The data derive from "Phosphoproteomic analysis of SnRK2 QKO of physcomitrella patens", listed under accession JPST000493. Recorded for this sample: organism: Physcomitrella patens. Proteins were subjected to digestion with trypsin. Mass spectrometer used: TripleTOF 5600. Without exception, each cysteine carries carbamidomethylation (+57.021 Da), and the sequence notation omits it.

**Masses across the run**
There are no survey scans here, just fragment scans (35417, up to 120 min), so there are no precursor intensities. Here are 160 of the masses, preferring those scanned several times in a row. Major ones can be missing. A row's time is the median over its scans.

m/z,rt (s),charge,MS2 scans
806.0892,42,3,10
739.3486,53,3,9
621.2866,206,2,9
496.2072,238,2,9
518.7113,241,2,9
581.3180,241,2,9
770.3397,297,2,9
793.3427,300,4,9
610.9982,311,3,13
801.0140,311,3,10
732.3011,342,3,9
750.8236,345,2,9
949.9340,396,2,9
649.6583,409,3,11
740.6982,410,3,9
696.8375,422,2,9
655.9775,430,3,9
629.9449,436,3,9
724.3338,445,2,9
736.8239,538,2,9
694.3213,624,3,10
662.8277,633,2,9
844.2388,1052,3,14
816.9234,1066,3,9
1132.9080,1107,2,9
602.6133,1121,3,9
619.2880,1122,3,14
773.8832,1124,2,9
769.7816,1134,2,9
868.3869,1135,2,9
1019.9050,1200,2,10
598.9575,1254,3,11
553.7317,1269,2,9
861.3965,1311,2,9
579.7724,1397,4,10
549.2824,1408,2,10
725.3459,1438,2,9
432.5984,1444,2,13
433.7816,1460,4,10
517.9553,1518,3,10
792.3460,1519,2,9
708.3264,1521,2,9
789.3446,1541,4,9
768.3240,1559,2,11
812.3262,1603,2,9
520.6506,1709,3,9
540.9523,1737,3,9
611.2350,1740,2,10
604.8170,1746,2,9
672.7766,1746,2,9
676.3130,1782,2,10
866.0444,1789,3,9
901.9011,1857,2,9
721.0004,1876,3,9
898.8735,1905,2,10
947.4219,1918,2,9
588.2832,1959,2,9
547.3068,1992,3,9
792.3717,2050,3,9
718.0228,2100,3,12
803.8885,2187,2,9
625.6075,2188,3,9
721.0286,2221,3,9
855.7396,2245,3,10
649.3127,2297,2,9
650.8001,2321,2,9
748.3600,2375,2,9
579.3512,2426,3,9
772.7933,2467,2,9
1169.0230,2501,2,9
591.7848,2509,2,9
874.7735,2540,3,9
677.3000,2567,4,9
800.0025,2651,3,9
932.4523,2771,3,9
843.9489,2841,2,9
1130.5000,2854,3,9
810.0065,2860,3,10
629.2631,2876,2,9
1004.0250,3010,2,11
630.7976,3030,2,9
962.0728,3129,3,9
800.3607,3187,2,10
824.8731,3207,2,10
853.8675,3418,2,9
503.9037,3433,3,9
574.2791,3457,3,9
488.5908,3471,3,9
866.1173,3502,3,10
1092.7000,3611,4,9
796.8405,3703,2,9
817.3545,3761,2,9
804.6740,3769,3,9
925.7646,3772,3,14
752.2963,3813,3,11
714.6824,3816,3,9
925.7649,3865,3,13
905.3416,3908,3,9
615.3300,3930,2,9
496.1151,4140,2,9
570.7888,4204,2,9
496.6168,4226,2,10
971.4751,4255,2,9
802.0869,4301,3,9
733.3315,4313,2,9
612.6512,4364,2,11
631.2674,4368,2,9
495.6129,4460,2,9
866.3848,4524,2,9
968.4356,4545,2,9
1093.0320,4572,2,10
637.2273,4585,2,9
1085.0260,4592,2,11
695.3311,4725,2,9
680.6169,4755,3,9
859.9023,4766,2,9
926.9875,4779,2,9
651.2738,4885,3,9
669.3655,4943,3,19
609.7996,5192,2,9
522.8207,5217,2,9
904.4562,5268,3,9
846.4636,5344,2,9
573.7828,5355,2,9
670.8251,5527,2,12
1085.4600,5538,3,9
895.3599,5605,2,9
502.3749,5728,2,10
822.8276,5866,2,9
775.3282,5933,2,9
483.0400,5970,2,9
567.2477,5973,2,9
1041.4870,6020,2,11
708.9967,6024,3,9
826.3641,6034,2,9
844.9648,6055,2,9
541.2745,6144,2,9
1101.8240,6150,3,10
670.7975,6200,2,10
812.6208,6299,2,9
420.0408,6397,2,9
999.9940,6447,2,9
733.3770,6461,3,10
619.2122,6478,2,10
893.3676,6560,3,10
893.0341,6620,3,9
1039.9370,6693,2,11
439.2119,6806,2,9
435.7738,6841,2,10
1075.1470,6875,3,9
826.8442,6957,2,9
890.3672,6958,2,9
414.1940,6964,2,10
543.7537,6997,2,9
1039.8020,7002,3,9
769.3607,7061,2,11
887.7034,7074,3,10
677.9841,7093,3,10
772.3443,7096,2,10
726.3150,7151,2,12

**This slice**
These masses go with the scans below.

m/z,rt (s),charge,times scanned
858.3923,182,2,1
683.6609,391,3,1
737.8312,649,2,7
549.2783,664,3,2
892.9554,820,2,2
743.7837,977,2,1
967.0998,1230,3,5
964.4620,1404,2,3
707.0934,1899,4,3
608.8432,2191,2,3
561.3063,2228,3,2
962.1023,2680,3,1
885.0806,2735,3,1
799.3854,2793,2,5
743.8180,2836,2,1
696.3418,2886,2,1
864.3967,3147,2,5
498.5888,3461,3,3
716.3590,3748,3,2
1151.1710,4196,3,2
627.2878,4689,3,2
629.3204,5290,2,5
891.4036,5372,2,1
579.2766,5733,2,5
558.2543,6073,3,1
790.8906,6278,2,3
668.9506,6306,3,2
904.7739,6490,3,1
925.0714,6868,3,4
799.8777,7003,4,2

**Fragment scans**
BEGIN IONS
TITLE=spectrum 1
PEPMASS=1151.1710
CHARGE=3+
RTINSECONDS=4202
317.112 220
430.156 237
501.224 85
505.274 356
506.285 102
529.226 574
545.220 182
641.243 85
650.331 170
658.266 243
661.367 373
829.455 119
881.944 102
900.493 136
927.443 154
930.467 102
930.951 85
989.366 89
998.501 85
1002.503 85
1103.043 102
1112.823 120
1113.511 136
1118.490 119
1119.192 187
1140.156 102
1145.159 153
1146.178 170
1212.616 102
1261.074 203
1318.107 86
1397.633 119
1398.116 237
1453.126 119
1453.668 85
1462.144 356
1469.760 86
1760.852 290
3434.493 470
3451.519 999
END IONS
Peptide candidates:
1. [+42.0106]-ASDNVECNGSNGSNGSVGSM[+15.9949]GLSTLAS[+79.9663]VRPNFK	0.90
Ion assignments: 317.11 SDN internal; 430.16 b4; 505.27 y4; 529.23 b5; 641.24 b6-NH3; 650.33 y11 2+; 658.27 b6; 661.37 y5; 829.46 y7-H3PO4; 900.49 y8-H3PO4; 927.44 y7; 930.47 y17 2+; 989.37 b9; 998.50 y8; 1002.50 y19 2+; 1103.04 y21 2+; 1118.49 precursor-H3PO4 3+; 1145.16 precursor-H2O 3+; 1212.62 y10; 1397.63 y27 2+; 1453.13 y28-H2O 2+; 1462.14 y28 2+; 1469.76 y13; 1760.85 y16; 3451.52 precursor

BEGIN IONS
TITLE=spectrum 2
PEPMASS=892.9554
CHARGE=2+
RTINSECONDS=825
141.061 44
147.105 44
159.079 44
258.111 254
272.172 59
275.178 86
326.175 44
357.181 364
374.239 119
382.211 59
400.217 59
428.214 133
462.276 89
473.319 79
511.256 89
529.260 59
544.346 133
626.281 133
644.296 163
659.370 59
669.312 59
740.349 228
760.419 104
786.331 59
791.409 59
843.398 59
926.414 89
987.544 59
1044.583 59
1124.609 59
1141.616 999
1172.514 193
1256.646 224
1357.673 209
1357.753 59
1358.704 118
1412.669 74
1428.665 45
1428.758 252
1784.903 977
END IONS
Peptide candidates:
1. DAAVATDPGQVTDAVVQK	0.99
Ion assignments: 159.08 a2; 258.11 b3; 357.18 b4; 374.24 y3; 382.21 PGQV internal; 400.22 a5; 428.21 b5; 511.26 b6-H2O; 529.26 b6; 544.35 y5; 626.28 b7-H2O; 644.30 b7; 659.37 y6; 760.42 y7; 791.41 y16-NH3 2+; 926.41 b10; 987.54 y9; 1044.58 y10; 1124.61 y11-NH3; 1141.62 y11; 1256.65 y12; 1357.67 y13; 1428.76 y14; 1784.90 precursor

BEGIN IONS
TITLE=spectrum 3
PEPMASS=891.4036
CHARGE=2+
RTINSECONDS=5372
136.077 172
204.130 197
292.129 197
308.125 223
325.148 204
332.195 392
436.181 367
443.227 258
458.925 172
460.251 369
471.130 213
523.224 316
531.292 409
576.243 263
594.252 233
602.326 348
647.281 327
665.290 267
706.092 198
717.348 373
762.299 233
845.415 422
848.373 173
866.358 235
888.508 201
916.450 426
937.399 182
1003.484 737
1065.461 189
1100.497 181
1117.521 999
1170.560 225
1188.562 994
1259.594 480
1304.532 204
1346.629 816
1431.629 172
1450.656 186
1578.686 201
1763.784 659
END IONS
Peptide candidates:
1. SGYQSAANSAQDAAQQGK	0.99
Ion assignments: 136.08 Y immonium; 204.13 y2; 292.13 YQ internal; 308.13 b3; 332.20 y3; 436.18 b4; 443.23 y4-NH3; 460.25 y4; 523.22 b5; 531.29 y5; 576.24 b6-H2O; 594.25 b6; 602.33 y6; 647.28 b7-H2O; 665.29 b7; 717.35 y7; 762.30 b8-NH3; 845.42 y8; 866.36 b9; 916.45 y9; 937.40 b10; 1003.48 y10; 1065.46 b11; 1100.50 y11-NH3; 1117.52 y11; 1170.56 y12-H2O; 1188.56 y12; 1259.59 y13; 1304.53 b14-H2O; 1346.63 y14; 1578.69 b16

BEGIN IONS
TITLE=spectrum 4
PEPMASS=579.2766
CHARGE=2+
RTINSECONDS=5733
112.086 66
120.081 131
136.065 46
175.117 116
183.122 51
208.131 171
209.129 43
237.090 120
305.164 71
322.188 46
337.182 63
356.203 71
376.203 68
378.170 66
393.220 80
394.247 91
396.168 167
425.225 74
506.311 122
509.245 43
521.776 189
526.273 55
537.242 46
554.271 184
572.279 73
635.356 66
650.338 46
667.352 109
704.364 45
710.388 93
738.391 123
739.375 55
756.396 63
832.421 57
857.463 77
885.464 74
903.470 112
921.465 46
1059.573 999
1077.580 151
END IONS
Peptide candidates:
1. RAQS[+79.9663]EIAFR	0.99
Ion assignments: 112.09 R-NH3 immonium; 120.08 F immonium; 175.12 y1; 305.16 y2-NH3; 322.19 y2; 356.20 b3; 376.20 y3-NH3; 393.22 y3; 425.23 b4-H3PO4; 506.31 y4; 554.27 b5-H3PO4; 635.36 y5; 667.35 b6-H3PO4; 704.36 y6-H3PO4; 738.39 b7-H3PO4; 832.42 y7-H3PO4; 885.46 b8-H3PO4; 903.47 y8-H3PO4

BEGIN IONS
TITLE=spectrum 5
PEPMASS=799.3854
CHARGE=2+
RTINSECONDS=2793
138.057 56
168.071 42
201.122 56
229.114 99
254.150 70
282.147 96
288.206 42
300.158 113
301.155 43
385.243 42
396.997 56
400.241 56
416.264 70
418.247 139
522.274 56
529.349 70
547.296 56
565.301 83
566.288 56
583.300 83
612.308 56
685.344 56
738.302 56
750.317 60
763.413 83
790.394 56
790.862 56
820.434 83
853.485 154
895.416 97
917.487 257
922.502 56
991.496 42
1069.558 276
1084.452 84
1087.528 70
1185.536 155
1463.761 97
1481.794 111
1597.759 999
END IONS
Peptide candidates:
1. EVALTS[+79.9663]PGSM[+15.9949]LQLR	0.85
2. EVALT[+79.9663]SPGSM[+15.9949]LQLR	0.15
Localization is not certain.
Ion assignments, taking the likeliest candidate: 201.12 a2; 229.11 b2; 282.15 b3-H2O; 288.21 y2; 300.16 b3; 385.24 VALT internal; 416.26 y3; 529.35 y4; 583.30 b6-H3PO4; 685.34 y12 2+; 763.41 y6; 790.39 precursor-H2O 2+; 790.86 precursor-NH3 2+; 820.43 y7; 917.49 y8; 1185.54 y10

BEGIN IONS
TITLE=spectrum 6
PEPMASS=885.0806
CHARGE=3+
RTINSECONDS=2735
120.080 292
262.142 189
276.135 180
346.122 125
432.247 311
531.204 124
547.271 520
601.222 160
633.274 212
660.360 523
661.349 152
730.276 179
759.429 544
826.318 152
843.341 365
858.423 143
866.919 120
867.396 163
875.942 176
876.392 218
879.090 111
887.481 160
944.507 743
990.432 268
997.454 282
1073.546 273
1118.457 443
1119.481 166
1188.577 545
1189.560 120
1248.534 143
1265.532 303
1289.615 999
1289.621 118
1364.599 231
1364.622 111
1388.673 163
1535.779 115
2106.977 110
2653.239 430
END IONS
Peptide candidates:
1. NGQDGEELFQFVTDEGQVIDGLDK	0.99
Ion assignments: 120.08 F immonium; 262.14 y2; 276.14 FQ internal; 432.25 y4; 547.27 y5; 601.22 b6; 660.36 y6; 730.28 b7; 759.43 y7; 826.32 b8-NH3; 843.34 b8; 879.09 precursor-H2O 3+; 887.48 y8; 944.51 y9; 990.43 b9; 1073.55 y10; 1118.46 b10; 1188.58 y11; 1248.53 b11-NH3; 1265.53 b11; 1289.62 y12; 1364.62 b12; 1388.67 y13; 1535.78 y14; 2106.98 b19; 2653.24 precursor

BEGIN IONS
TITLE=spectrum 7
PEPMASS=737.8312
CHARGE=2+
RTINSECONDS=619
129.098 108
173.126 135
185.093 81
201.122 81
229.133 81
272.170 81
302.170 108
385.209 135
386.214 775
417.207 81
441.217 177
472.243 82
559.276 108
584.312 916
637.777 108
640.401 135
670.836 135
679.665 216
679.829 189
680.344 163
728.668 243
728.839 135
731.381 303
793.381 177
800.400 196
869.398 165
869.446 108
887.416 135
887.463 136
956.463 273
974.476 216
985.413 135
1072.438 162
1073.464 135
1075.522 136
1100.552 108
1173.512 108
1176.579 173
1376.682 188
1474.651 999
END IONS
Peptide candidates:
1. SLTTSSS[+79.9663]FPTPGGR	0.95
2. SLTTSS[+79.9663]SFPTPGGR	0.05
Localization is not certain.
Ion assignments, taking the likeliest candidate: 173.13 a2; 201.12 b2; 302.17 b3; 385.21 b4-H2O; 386.21 y4; 472.24 b5-H2O; 559.28 b6-H2O; 584.31 y6; 637.78 y12 2+; 731.38 y7; 800.40 y8-H3PO4; 974.48 y10-H3PO4; 985.41 y9; 1072.44 y10; 1075.52 y11-H3PO4; 1474.65 precursor

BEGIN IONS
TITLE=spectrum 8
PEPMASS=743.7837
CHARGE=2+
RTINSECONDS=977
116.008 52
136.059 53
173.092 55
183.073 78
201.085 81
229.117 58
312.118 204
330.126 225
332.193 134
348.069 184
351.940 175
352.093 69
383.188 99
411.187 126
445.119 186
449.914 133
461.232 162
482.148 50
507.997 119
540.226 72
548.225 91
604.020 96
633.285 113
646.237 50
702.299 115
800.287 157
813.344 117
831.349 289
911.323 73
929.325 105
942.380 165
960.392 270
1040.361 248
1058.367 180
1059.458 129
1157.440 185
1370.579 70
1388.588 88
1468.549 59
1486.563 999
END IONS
Peptide candidates:
1. EAEVEES[+79.9663]GDEGQK	0.99
Ion assignments: 173.09 a2; 183.07 b2-H2O; 201.09 b2; 229.12 EV internal; 312.12 b3-H2O; 330.13 b3; 332.19 y3; 411.19 b4-H2O; 461.23 y4; 540.23 b5-H2O; 633.29 y6; 702.30 y7-H3PO4; 800.29 y7; 831.35 y8-H3PO4; 911.32 y8-H2O; 929.33 y8; 960.39 y9-H3PO4; 1040.36 y9-H2O; 1058.37 y9; 1059.46 y10-H3PO4; 1157.44 y10; 1486.56 precursor

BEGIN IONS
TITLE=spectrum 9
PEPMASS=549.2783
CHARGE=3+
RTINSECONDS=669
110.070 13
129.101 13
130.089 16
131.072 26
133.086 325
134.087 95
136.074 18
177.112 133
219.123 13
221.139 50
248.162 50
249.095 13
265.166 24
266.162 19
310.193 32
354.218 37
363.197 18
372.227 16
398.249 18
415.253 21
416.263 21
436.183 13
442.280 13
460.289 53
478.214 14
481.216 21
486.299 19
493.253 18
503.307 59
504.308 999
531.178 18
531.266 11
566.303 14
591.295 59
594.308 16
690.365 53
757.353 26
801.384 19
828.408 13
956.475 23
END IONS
Peptide candidates:
1. TNQHLYAQVIDDTK	0.90
Ion assignments: 110.07 H immonium; 129.10 y1-H2O; 130.09 y1-NH3; 136.07 Y immonium; 248.16 y2; 478.21 y4; 481.22 b4; 566.30 a5; 591.30 y5; 594.31 b5; 690.37 y6; 757.35 b6; 801.38 y7-NH3; 828.41 b7; 956.48 b8

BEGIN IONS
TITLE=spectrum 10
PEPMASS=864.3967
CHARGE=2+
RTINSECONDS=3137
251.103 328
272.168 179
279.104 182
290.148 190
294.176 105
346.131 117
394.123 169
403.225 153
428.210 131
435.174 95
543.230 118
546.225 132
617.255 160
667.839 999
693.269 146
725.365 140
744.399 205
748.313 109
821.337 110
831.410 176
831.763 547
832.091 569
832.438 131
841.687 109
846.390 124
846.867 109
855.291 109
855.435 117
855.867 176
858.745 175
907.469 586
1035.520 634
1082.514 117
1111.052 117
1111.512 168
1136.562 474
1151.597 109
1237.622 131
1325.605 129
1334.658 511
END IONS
Peptide candidates:
1. DYDPTTQYNNLLDR	0.99
Ion assignments: 251.10 a2; 290.15 y2; 394.12 b3; 403.23 y3; 667.84 y11 2+; 693.27 b6; 725.37 y12 2+; 744.40 y6; 821.34 b7; 855.87 precursor-NH3 2+; 907.47 y7; 1035.52 y8; 1136.56 y9; 1237.62 y10; 1334.66 y11

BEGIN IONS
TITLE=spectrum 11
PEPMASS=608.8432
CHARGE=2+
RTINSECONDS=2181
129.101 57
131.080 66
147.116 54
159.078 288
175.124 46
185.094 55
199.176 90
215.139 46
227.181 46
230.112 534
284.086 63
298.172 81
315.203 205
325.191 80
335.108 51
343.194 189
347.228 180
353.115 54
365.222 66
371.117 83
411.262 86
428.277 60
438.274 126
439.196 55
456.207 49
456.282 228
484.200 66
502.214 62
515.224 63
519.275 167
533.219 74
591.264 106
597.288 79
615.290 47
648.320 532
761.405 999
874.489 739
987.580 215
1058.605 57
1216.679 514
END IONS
Peptide candidates:
1. TGALLLEGDSIK	0.99
Ion assignments: 129.10 y1-H2O; 131.08 a2; 159.08 b2; 230.11 b3; 315.20 a4; 325.19 b4-H2O; 343.19 b4; 347.23 y3; 438.27 b5-H2O; 456.28 b5; 519.28 y5; 648.32 y6; 761.41 y7; 874.49 y8; 987.58 y9; 1058.61 y10; 1216.68 precursor

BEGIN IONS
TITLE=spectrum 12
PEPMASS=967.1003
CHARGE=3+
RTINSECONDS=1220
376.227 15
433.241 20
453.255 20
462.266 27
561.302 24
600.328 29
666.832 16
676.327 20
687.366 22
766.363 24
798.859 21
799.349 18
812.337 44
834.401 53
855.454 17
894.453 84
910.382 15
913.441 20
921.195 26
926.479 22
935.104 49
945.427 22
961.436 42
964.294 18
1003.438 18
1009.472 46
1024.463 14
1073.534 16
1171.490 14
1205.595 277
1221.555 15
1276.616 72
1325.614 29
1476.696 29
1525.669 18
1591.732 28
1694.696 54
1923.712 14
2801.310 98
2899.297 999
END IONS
Peptide candidates:
1. RLNSFS[+79.9663]PAAM[+15.9949]HDAEAPVDGASGGVYQR	0.50
2. RLNS[+79.9663]FSPAAM[+15.9949]HDAEAPVDGASGGVYQR	0.35
Localization is not certain.
Ion assignments, taking the likeliest candidate: 453.26 b4-H2O; 600.33 b5-H2O; 687.37 b6-H3PO4; 798.86 b15-H3PO4 2+; 812.34 b14 2+; 855.45 b8-H3PO4; 894.45 y9; 926.48 b9-H3PO4; 961.44 precursor-NH3 3+; 1003.44 b18 2+; 1009.47 y10; 1024.46 b9; 1073.53 b10-H3PO4; 1171.49 b10; 1205.60 y12; 1276.62 y13; 1325.61 b12-H3PO4; 1476.70 y15; 1525.67 b14-H3PO4; 1591.73 y16; 1694.70 b15; 2899.30 precursor

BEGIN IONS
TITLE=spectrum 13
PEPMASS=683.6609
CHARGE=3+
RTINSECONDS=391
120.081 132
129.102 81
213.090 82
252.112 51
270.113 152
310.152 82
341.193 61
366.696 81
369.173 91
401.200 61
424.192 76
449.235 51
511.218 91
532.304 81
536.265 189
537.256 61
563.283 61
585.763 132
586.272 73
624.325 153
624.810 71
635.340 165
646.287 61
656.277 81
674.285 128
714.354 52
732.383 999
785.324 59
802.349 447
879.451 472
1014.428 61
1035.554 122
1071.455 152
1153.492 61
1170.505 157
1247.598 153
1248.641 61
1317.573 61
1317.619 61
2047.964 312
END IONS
Peptide candidates:
1. ATHNSYQPDGVFPVSSTNK	0.99
Ion assignments: 120.08 F immonium; 129.10 y1-H2O; 310.15 b3; 366.70 y7 2+; 369.17 PDGV internal; 424.19 b4; 449.24 y4; 511.22 b5; 536.27 y5; 585.76 b11 2+; 624.33 y12 2+; 635.34 y6; 656.28 b6-H2O; 674.29 b6; 732.38 y7; 785.32 b7-NH3; 802.35 b7; 879.45 y8; 1014.43 b9; 1035.55 y10; 1071.46 b10; 1153.49 b11-NH3; 1170.51 b11; 1317.57 b12

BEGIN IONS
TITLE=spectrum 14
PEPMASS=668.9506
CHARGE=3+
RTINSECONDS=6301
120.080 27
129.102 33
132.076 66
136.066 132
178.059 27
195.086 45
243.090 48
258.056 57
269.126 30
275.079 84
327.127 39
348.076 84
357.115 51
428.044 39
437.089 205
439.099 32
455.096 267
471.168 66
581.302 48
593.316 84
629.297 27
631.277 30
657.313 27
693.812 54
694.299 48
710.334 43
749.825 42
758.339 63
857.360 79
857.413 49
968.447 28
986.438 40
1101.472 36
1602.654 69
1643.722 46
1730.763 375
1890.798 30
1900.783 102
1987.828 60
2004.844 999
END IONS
Peptide candidates:
1. NCSQEERDEFERYDK	0.99
Ion assignments: 120.08 F immonium; 129.10 y1-H2O; 258.06 b2-NH3; 275.08 b2; 581.30 y4; 629.30 y9 2+; 693.81 y10 2+; 710.33 y5; 749.83 y11-NH3 2+; 758.34 y11 2+; 857.36 y13-NH3 2+; 857.41 y6; 968.45 y7-H2O; 1101.47 y8; 1643.72 y12; 1730.76 y13; 1890.80 y14

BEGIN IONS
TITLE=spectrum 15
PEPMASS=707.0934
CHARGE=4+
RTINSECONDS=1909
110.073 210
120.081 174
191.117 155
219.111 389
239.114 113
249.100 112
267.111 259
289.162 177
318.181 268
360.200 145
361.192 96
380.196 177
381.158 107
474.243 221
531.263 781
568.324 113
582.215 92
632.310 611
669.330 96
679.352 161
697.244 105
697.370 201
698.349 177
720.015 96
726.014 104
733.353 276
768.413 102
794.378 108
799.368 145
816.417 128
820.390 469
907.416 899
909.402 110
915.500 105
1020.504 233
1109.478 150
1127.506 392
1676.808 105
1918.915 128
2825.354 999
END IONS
Peptide candidates:
1. AFVIHEAEDDLGKGGHELSSTTGNAGGR	0.99
Ion assignments: 110.07 H immonium; 120.08 F immonium; 191.12 a2; 219.11 b2; 239.11 HE-CO internal; 249.10 HE-H2O internal; 267.11 HE internal; 289.16 y3; 318.18 b3; 360.20 y4; 474.24 y5; 531.26 y6; 568.32 b5; 632.31 y7; 669.33 b19 3+; 679.35 b6-H2O; 697.37 b6; 698.35 b20 3+; 733.35 y8; 768.41 b7; 820.39 y9; 907.42 y10; 1020.50 y11; 1109.48 b10-H2O; 1127.51 b10; 1676.81 b16; 1918.92 b18; 2825.35 precursor

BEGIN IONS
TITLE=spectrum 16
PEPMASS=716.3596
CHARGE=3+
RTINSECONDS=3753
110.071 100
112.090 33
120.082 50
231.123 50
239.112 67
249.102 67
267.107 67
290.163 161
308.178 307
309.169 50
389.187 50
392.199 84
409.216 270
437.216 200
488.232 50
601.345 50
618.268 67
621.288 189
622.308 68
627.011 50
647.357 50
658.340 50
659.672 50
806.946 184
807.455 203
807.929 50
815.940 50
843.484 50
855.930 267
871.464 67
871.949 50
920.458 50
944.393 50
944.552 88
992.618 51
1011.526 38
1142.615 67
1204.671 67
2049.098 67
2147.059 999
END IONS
Peptide candidates:
1. GLHEPLLGSSLVRS[+79.9663]PDFSR	0.75
2. GLHEPLLGSS[+79.9663]LVRSPDFSR	0.10
Localization is not certain.
Ion assignments, taking the likeliest candidate: 110.07 H immonium; 120.08 F immonium; 290.16 b3-H2O; 308.18 b3; 392.20 y3-NH3; 409.22 y3; 437.22 b4; 621.29 y5; 622.31 y10 2+; 647.36 b6; 806.95 y15-H3PO4 2+; 855.93 y15 2+; 871.46 y16-H3PO4 2+; 920.46 y16 2+; 944.39 y7; 2147.06 precursor

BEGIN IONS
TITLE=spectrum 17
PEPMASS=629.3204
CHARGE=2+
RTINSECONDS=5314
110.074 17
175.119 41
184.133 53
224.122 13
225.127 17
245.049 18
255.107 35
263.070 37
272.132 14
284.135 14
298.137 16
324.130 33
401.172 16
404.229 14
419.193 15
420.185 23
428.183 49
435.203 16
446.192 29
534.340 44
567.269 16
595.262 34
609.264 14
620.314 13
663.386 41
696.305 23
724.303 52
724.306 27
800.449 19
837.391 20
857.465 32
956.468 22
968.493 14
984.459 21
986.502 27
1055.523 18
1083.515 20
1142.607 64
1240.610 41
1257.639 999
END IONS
Peptide candidates:
1. DREGHELFVR	0.99
Ion assignments: 110.07 H immonium; 175.12 y1; 255.11 b2-NH3; 272.13 b2; 298.14 b5 2+; 324.13 EGH internal; 401.17 b3; 404.23 y3-NH3; 419.19 b7 2+; 534.34 y4; 595.26 b5; 620.31 precursor-H2O 2+; 663.39 y5; 696.31 a6; 724.30 b6; 800.45 y6; 837.39 b7; 857.47 y7; 968.49 y8-H2O; 984.46 b8; 986.50 y8; 1055.52 a9; 1083.52 b9; 1142.61 y9; 1257.64 precursor

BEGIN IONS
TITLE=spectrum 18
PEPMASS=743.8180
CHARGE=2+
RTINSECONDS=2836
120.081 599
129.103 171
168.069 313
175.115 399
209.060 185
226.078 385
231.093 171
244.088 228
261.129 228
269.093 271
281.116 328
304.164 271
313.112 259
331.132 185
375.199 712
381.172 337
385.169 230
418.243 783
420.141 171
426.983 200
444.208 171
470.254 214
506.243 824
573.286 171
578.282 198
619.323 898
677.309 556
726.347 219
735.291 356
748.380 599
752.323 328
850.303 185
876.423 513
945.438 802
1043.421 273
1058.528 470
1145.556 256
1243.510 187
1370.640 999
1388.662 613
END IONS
Peptide candidates:
1. ENSLS[+79.9663]QELMAER	0.99
Ion assignments: 226.08 b2-H2O; 244.09 b2; 304.16 y2; 313.11 b3-H2O; 375.20 y3; 444.21 b4; 506.24 y4; 573.29 y10-H3PO4 2+; 619.32 y5; 735.29 precursor-NH3 2+; 850.30 b7-H2O; 876.42 y7; 945.44 y8-H3PO4; 1043.42 y8; 1058.53 y9-H3PO4; 1145.56 y10-H3PO4

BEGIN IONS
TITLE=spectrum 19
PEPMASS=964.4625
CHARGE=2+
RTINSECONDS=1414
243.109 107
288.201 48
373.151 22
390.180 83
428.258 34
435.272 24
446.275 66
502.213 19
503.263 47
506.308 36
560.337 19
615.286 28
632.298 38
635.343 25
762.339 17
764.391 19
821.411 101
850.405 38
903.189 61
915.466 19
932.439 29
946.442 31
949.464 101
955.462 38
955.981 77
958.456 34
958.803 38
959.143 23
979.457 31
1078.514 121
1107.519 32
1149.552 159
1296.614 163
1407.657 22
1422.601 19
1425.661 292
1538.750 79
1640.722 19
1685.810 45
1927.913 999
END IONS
Peptide candidates:
1. NGAFIEFAEQGEEAFLR	0.99
Ion assignments: 243.11 b3; 288.20 y2; 373.15 b4-NH3; 390.18 b4; 435.27 y3; 503.26 b5; 506.31 y4; 615.29 b6-NH3; 632.30 b6; 635.34 y5; 762.34 b7-NH3; 764.39 y6; 821.41 y7; 850.41 b8; 932.44 y8-NH3; 949.46 y8; 955.46 precursor-H2O 2+; 979.46 b9; 1078.51 y9; 1107.52 b10; 1149.55 y10; 1296.61 y11; 1407.66 y12-H2O; 1422.60 b13; 1425.66 y12; 1538.75 y13; 1640.72 b15; 1685.81 y14; 1927.91 precursor

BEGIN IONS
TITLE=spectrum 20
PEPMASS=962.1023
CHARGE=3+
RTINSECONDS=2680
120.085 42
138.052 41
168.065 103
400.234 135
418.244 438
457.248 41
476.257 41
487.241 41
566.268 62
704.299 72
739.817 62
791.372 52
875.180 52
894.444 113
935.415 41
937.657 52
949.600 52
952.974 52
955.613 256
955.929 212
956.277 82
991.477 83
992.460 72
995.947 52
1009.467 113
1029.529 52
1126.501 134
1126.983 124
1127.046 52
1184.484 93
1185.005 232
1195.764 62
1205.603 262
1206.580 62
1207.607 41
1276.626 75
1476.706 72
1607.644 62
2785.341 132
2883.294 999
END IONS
Peptide candidates:
1. RLNSFS[+79.9663]PAAMHDAEAPVDGASGGVYQR isolated at M+1	0.45
2. RLNS[+79.9663]FSPAAMHDAEAPVDGASGGVYQR isolated at M+1	0.15
Localization is not certain.
Ion assignments, taking the likeliest candidate: 704.30 b12 2+; 739.82 b13 2+; 894.44 y9; 935.42 b8-H2O; 1009.47 y10; 1205.60 y12; 1276.63 y13; 1476.71 y15; 2883.29 precursor

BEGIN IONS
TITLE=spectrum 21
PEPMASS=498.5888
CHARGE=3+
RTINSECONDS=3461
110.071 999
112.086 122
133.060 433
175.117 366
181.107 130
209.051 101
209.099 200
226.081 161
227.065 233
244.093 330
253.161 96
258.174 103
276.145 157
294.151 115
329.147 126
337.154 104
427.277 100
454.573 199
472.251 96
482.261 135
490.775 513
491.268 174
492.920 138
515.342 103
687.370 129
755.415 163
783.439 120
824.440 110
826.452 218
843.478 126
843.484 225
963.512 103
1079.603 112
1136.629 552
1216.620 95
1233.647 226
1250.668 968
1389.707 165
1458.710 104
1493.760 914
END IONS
Peptide candidates:
1. DQNGVHAQEALRR	0.99
Ion assignments: 110.07 H immonium; 112.09 R-NH3 immonium; 175.12 y1; 226.08 b2-H2O; 227.07 b2-NH3; 244.09 b2; 258.17 y4 2+; 329.15 AQE internal; 427.28 y3-NH3; 482.26 y8-NH3 2+; 490.78 y8 2+; 492.92 precursor-NH3 3+; 515.34 y4; 755.42 y6-NH3; 826.45 y7-NH3; 843.48 y7; 963.51 y8-NH3; 1079.60 y9; 1136.63 y10; 1233.65 y11-NH3; 1250.67 y11; 1493.76 precursor

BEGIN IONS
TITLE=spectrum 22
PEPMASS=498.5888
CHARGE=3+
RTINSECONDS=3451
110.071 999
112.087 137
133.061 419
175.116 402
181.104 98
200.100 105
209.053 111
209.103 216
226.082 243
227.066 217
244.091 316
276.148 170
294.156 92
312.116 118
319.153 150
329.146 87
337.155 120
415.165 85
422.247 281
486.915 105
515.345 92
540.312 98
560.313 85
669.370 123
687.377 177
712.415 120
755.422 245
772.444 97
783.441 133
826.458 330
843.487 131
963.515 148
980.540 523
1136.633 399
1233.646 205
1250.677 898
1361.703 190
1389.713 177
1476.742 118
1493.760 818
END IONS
Same precursor as scan 21 and at about the same time. Shared peaks include that scan's b2, y1, y4, y7, y10 and y11.
Peptide candidates:
1. DQNGVHAQEALRR	0.99
Ion assignments: 110.07 H immonium; 112.09 R-NH3 immonium; 175.12 y1; 209.10 HA internal; 226.08 b2-H2O; 227.07 b2-NH3; 244.09 b2; 294.16 GVH internal; 329.15 AQE internal; 415.17 b4; 422.25 y7 2+; 515.35 y4; 540.31 y9 2+; 560.31 y10-NH3 2+; 755.42 y6-NH3; 772.44 y6; 826.46 y7-NH3; 843.49 y7; 963.52 y8-NH3; 980.54 y8; 1136.63 y10; 1233.65 y11-NH3; 1250.68 y11; 1361.70 y12-NH3; 1493.76 precursor

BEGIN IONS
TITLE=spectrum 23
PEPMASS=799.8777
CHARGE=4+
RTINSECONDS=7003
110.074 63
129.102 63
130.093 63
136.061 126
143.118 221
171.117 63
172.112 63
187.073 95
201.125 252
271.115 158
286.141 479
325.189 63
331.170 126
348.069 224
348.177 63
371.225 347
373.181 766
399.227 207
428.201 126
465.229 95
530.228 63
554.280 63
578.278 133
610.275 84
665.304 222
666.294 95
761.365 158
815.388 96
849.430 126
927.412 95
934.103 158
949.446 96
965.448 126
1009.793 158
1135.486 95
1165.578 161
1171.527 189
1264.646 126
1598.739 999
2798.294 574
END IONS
Peptide candidates:
1. VADIPPAS[+79.9663]PKHDVSDDHAVSQTALSTENSK	0.45
2. VADIPPASPKHDVS[+79.9663]DDHAVSQTALSTENSK	0.10
Localization is not certain.
Ion assignments, taking the likeliest candidate: 110.07 H immonium; 129.10 y1-H2O; 143.12 a2; 171.12 b2; 286.14 b3; 399.23 b4; 578.28 y5; 665.30 y6; 761.37 y7-NH3; 849.43 y8; 1165.58 y11; 1264.65 y12; 2798.29 y26

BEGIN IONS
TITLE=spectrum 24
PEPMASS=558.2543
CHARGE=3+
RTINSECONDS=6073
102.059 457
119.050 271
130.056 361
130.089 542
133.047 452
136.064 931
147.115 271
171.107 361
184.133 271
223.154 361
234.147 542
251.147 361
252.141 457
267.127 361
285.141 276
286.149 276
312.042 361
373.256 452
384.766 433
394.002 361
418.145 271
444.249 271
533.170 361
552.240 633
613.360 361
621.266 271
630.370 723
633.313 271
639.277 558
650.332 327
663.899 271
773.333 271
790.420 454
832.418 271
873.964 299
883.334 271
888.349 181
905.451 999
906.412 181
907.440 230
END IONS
Peptide candidates:
1. LHGDESEDCQELLK	0.99
Ion assignments: 147.12 y1; 223.15 a2; 251.15 b2; 533.17 EDCQ internal; 552.24 b5; 613.36 y5-NH3; 621.27 b6-H2O; 630.37 y5; 639.28 b6; 790.42 y6; 883.33 b8; 905.45 y7

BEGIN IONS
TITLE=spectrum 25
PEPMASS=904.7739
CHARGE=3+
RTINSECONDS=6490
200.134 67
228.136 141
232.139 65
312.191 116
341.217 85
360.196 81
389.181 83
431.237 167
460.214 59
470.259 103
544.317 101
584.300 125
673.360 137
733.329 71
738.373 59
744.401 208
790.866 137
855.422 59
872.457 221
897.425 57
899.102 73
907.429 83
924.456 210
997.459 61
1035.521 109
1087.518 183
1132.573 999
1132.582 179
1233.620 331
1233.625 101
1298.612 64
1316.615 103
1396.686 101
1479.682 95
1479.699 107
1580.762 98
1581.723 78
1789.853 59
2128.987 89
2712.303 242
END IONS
Peptide candidates:
1. NILENPGWYTQYTPYQAEIAQGR	0.99
Ion assignments: 228.14 b2; 232.14 y2; 341.22 b3; 360.20 y3; 389.18 PYQ internal; 431.24 y4; 470.26 b4; 544.32 y5; 584.30 b5; 673.36 y6; 733.33 PGWYTQ internal; 738.37 b7; 744.40 y7; 855.42 y8-NH3; 872.46 y8; 899.10 precursor-NH3 3+; 907.43 b8-NH3; 924.46 b8; 1035.52 y9; 1087.52 b9; 1132.57 y10; 1233.63 y11; 1298.61 b11-H2O; 1316.62 b11; 1396.69 y12; 1479.70 b12; 1580.76 b13; 2128.99 y18; 2712.30 precursor

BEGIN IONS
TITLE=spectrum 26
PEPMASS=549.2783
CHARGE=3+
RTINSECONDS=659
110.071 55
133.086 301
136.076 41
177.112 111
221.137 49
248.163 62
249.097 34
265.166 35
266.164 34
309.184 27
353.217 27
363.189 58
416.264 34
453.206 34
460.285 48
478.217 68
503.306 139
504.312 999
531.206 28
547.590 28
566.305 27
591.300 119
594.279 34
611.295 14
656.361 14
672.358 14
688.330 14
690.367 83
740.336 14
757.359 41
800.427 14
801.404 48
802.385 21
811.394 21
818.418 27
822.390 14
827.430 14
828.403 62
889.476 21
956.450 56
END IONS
Same precursor as scan 9 and at about the same time. Recurring here: that scan's b6, b7, y2, y4, y5 and y6.
Peptide candidates:
1. TNQHLYAQVIDDTK	0.99
Ion assignments: 110.07 H immonium; 136.08 Y immonium; 248.16 y2; 363.19 y3; 478.22 y4; 591.30 y5; 672.36 y6-H2O; 690.37 y6; 740.34 b6-NH3; 757.36 b6; 800.43 y7-H2O; 801.40 y7-NH3; 818.42 y7; 828.40 b7; 889.48 y8; 956.45 b8

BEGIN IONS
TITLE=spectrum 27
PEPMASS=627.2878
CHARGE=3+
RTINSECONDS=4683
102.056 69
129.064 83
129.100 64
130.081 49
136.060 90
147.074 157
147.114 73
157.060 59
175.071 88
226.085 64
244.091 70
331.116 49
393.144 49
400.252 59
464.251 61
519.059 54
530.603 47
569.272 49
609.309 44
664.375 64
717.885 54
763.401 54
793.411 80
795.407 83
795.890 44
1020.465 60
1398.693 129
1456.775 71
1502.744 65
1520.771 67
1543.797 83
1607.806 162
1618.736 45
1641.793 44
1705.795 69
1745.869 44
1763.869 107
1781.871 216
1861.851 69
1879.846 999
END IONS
Peptide candidates:
1. SSS[+79.9663]SSSARKEESLGM[+15.9949]LK	0.25
2. SSSS[+79.9663]SSARKEESLGM[+15.9949]LK	0.25
3. SSSSS[+79.9663]SARKEESLGM[+15.9949]LK	0.20
4. SSSSSS[+79.9663]ARKEESLGM[+15.9949]LK	0.10
Localization is not certain.
Ion assignments, taking the likeliest candidate: 102.06 E immonium; 147.07 a2; 147.11 y1; 157.06 b2-H2O; 175.07 b2; 244.09 b3-H3PO4; 464.25 y4; 664.38 y6; 793.41 y7; 1520.77 y14-H2O; 1607.81 y15-H3PO4; 1641.79 y15-CH4SO; 1705.80 y15; 1879.85 precursor

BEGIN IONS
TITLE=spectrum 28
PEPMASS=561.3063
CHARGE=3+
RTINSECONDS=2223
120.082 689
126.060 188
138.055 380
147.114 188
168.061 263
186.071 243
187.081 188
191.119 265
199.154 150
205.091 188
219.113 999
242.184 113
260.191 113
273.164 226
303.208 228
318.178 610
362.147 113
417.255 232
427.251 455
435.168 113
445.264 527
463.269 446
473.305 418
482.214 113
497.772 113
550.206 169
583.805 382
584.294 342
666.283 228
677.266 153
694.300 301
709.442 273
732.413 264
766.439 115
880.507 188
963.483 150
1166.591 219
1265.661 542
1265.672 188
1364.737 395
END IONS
Peptide candidates:
1. AFVVVGDNNGHVGLGVK	0.99
Ion assignments: 120.08 F immonium; 147.11 y1; 191.12 a2; 219.11 b2; 303.21 y3; 318.18 b3; 417.26 b4; 473.31 y5; 497.77 y10 2+; 583.81 y12 2+; 709.44 y7; 732.41 y15 2+; 880.51 y9; 1166.59 y12; 1265.66 y13; 1364.74 y14

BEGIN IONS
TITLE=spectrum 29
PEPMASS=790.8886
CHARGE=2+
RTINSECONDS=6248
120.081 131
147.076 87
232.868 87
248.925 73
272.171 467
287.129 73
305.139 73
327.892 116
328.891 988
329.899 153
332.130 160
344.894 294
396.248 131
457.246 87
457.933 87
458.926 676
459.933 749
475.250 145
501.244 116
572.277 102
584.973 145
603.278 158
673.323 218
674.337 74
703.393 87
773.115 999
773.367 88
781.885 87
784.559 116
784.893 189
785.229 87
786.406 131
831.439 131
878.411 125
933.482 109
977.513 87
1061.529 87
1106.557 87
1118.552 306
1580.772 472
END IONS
Peptide candidates:
1. DSFIGQFITAGGDPR	0.99
Ion assignments: 120.08 F immonium; 272.17 y2; 501.24 y5; 572.28 y6; 673.32 y7; 781.89 precursor-H2O 2+; 786.41 y8; 933.48 y9; 1061.53 y10; 1118.55 y11; 1580.77 precursor

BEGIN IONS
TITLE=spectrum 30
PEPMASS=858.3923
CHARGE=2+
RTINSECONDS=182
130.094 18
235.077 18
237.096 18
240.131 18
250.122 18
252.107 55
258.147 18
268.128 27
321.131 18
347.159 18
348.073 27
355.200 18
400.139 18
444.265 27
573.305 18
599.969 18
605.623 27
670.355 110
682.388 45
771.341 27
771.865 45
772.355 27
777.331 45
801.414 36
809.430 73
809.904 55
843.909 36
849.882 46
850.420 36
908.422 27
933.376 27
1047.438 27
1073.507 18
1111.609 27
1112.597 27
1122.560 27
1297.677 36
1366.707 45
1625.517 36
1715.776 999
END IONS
Peptide candidates:
1. NHS[+79.9663]GELSGALPEPATR	0.90
Ion assignments: 252.11 b2; 321.13 b3-H3PO4; 444.27 y4; 573.31 y5; 670.36 y6; 771.34 b15 2+; 849.88 precursor-NH3 2+; 1111.61 y11; 1297.68 y13; 1366.71 y14-H3PO4; 1715.78 precursor

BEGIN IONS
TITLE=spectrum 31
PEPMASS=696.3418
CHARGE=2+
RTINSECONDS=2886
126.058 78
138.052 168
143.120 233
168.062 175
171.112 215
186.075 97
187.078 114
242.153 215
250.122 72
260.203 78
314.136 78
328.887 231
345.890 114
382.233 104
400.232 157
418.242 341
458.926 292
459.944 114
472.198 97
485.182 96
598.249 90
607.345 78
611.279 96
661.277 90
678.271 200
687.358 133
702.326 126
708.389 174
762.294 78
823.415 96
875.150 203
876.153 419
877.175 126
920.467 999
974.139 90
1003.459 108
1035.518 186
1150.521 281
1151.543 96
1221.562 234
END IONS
Peptide candidates:
1. GLADDPDTFAELK	0.90
Ion assignments: 143.12 a2; 171.11 b2; 242.15 b3; 314.14 PDT internal; 472.20 b5; 607.35 y5; 611.28 y11 2+; 661.28 PDTFAE internal; 708.39 y6; 823.42 y7; 920.47 y8; 1035.52 y9; 1150.52 y10; 1221.56 y11

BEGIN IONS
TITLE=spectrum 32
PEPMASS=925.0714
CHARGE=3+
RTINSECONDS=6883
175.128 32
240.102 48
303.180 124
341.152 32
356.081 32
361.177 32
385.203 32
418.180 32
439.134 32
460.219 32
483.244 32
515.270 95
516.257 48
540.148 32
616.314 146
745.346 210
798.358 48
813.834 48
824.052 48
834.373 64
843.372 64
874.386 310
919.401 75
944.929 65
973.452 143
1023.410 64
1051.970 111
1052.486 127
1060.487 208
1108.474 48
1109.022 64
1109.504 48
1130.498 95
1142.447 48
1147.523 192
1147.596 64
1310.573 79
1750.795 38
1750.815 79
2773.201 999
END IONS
Peptide candidates:
1. TS[+79.9663]STTLSQHPQSQYSSVEETPDGAR	0.30
2. TSS[+79.9663]TTLSQHPQSQYSSVEETPDGAR	0.25
3. T[+79.9663]SSTTLSQHPQSQYSSVEETPDGAR	0.20
4. TSSTT[+79.9663]LSQHPQSQYSSVEETPDGAR	0.05
Localization is not certain.
Ion assignments, taking the likeliest candidate: 303.18 y3; 356.08 b3; 616.31 y6; 745.35 y7; 813.83 b14 2+; 874.39 y8; 919.40 precursor-NH3 3+; 973.45 y9; 1023.41 b9; 1051.97 y19 2+; 1060.49 y10; 1130.50 y11-NH3; 1147.52 y11; 1310.57 y12; 1750.80 y16; 2773.20 precursor

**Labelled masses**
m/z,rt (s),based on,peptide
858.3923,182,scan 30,NHS[+79.9663]GELSGALPEPATR
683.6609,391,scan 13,ATHNSYQPDGVFPVSSTNK
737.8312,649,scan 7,SLTTSSS[+79.9663]FPTPGGR (site uncertain)
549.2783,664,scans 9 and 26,TNQHLYAQVIDDTK
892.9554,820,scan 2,DAAVATDPGQVTDAVVQK
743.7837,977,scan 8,EAEVEES[+79.9663]GDEGQK
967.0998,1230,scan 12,RLNSFS[+79.9663]PAAM[+15.9949]HDAEAPVDGASGGVYQR (site uncertain)
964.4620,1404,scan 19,NGAFIEFAEQGEEAFLR
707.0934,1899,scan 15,AFVIHEAEDDLGKGGHELSSTTGNAGGR
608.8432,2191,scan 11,TGALLLEGDSIK
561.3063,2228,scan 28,AFVVVGDNNGHVGLGVK
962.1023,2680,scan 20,RLNSFS[+79.9663]PAAMHDAEAPVDGASGGVYQR isolated at M+1 (only a guess)
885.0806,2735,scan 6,NGQDGEELFQFVTDEGQVIDGLDK
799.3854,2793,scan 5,EVALTS[+79.9663]PGSM[+15.9949]LQLR (site uncertain)
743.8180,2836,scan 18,ENSLS[+79.9663]QELMAER
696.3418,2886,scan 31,GLADDPDTFAELK
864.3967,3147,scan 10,DYDPTTQYNNLLDR
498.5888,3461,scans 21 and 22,DQNGVHAQEALRR
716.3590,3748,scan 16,GLHEPLLGSSLVRS[+79.9663]PDFSR (site uncertain)
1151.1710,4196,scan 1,[+42.0106]-ASDNVECNGSNGSNGSVGSM[+15.9949]GLSTLAS[+79.9663]VRPNFK
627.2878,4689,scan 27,SSS[+79.9663]SSSARKEESLGM[+15.9949]LK (site uncertain)
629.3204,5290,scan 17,DREGHELFVR
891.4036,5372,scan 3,SGYQSAANSAQDAAQQGK
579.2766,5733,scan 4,RAQS[+79.9663]EIAFR
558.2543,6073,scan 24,LHGDESEDCQELLK
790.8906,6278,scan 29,DSFIGQFITAGGDPR
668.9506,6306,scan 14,NCSQEERDEFERYDK
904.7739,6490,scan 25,NILENPGWYTQYTPYQAEIAQGR
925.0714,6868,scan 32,TS[+79.9663]STTLSQHPQSQYSSVEETPDGAR (site uncertain)
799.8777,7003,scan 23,VADIPPAS[+79.9663]PKHDVSDDHAVSQTALSTENSK (only a guess)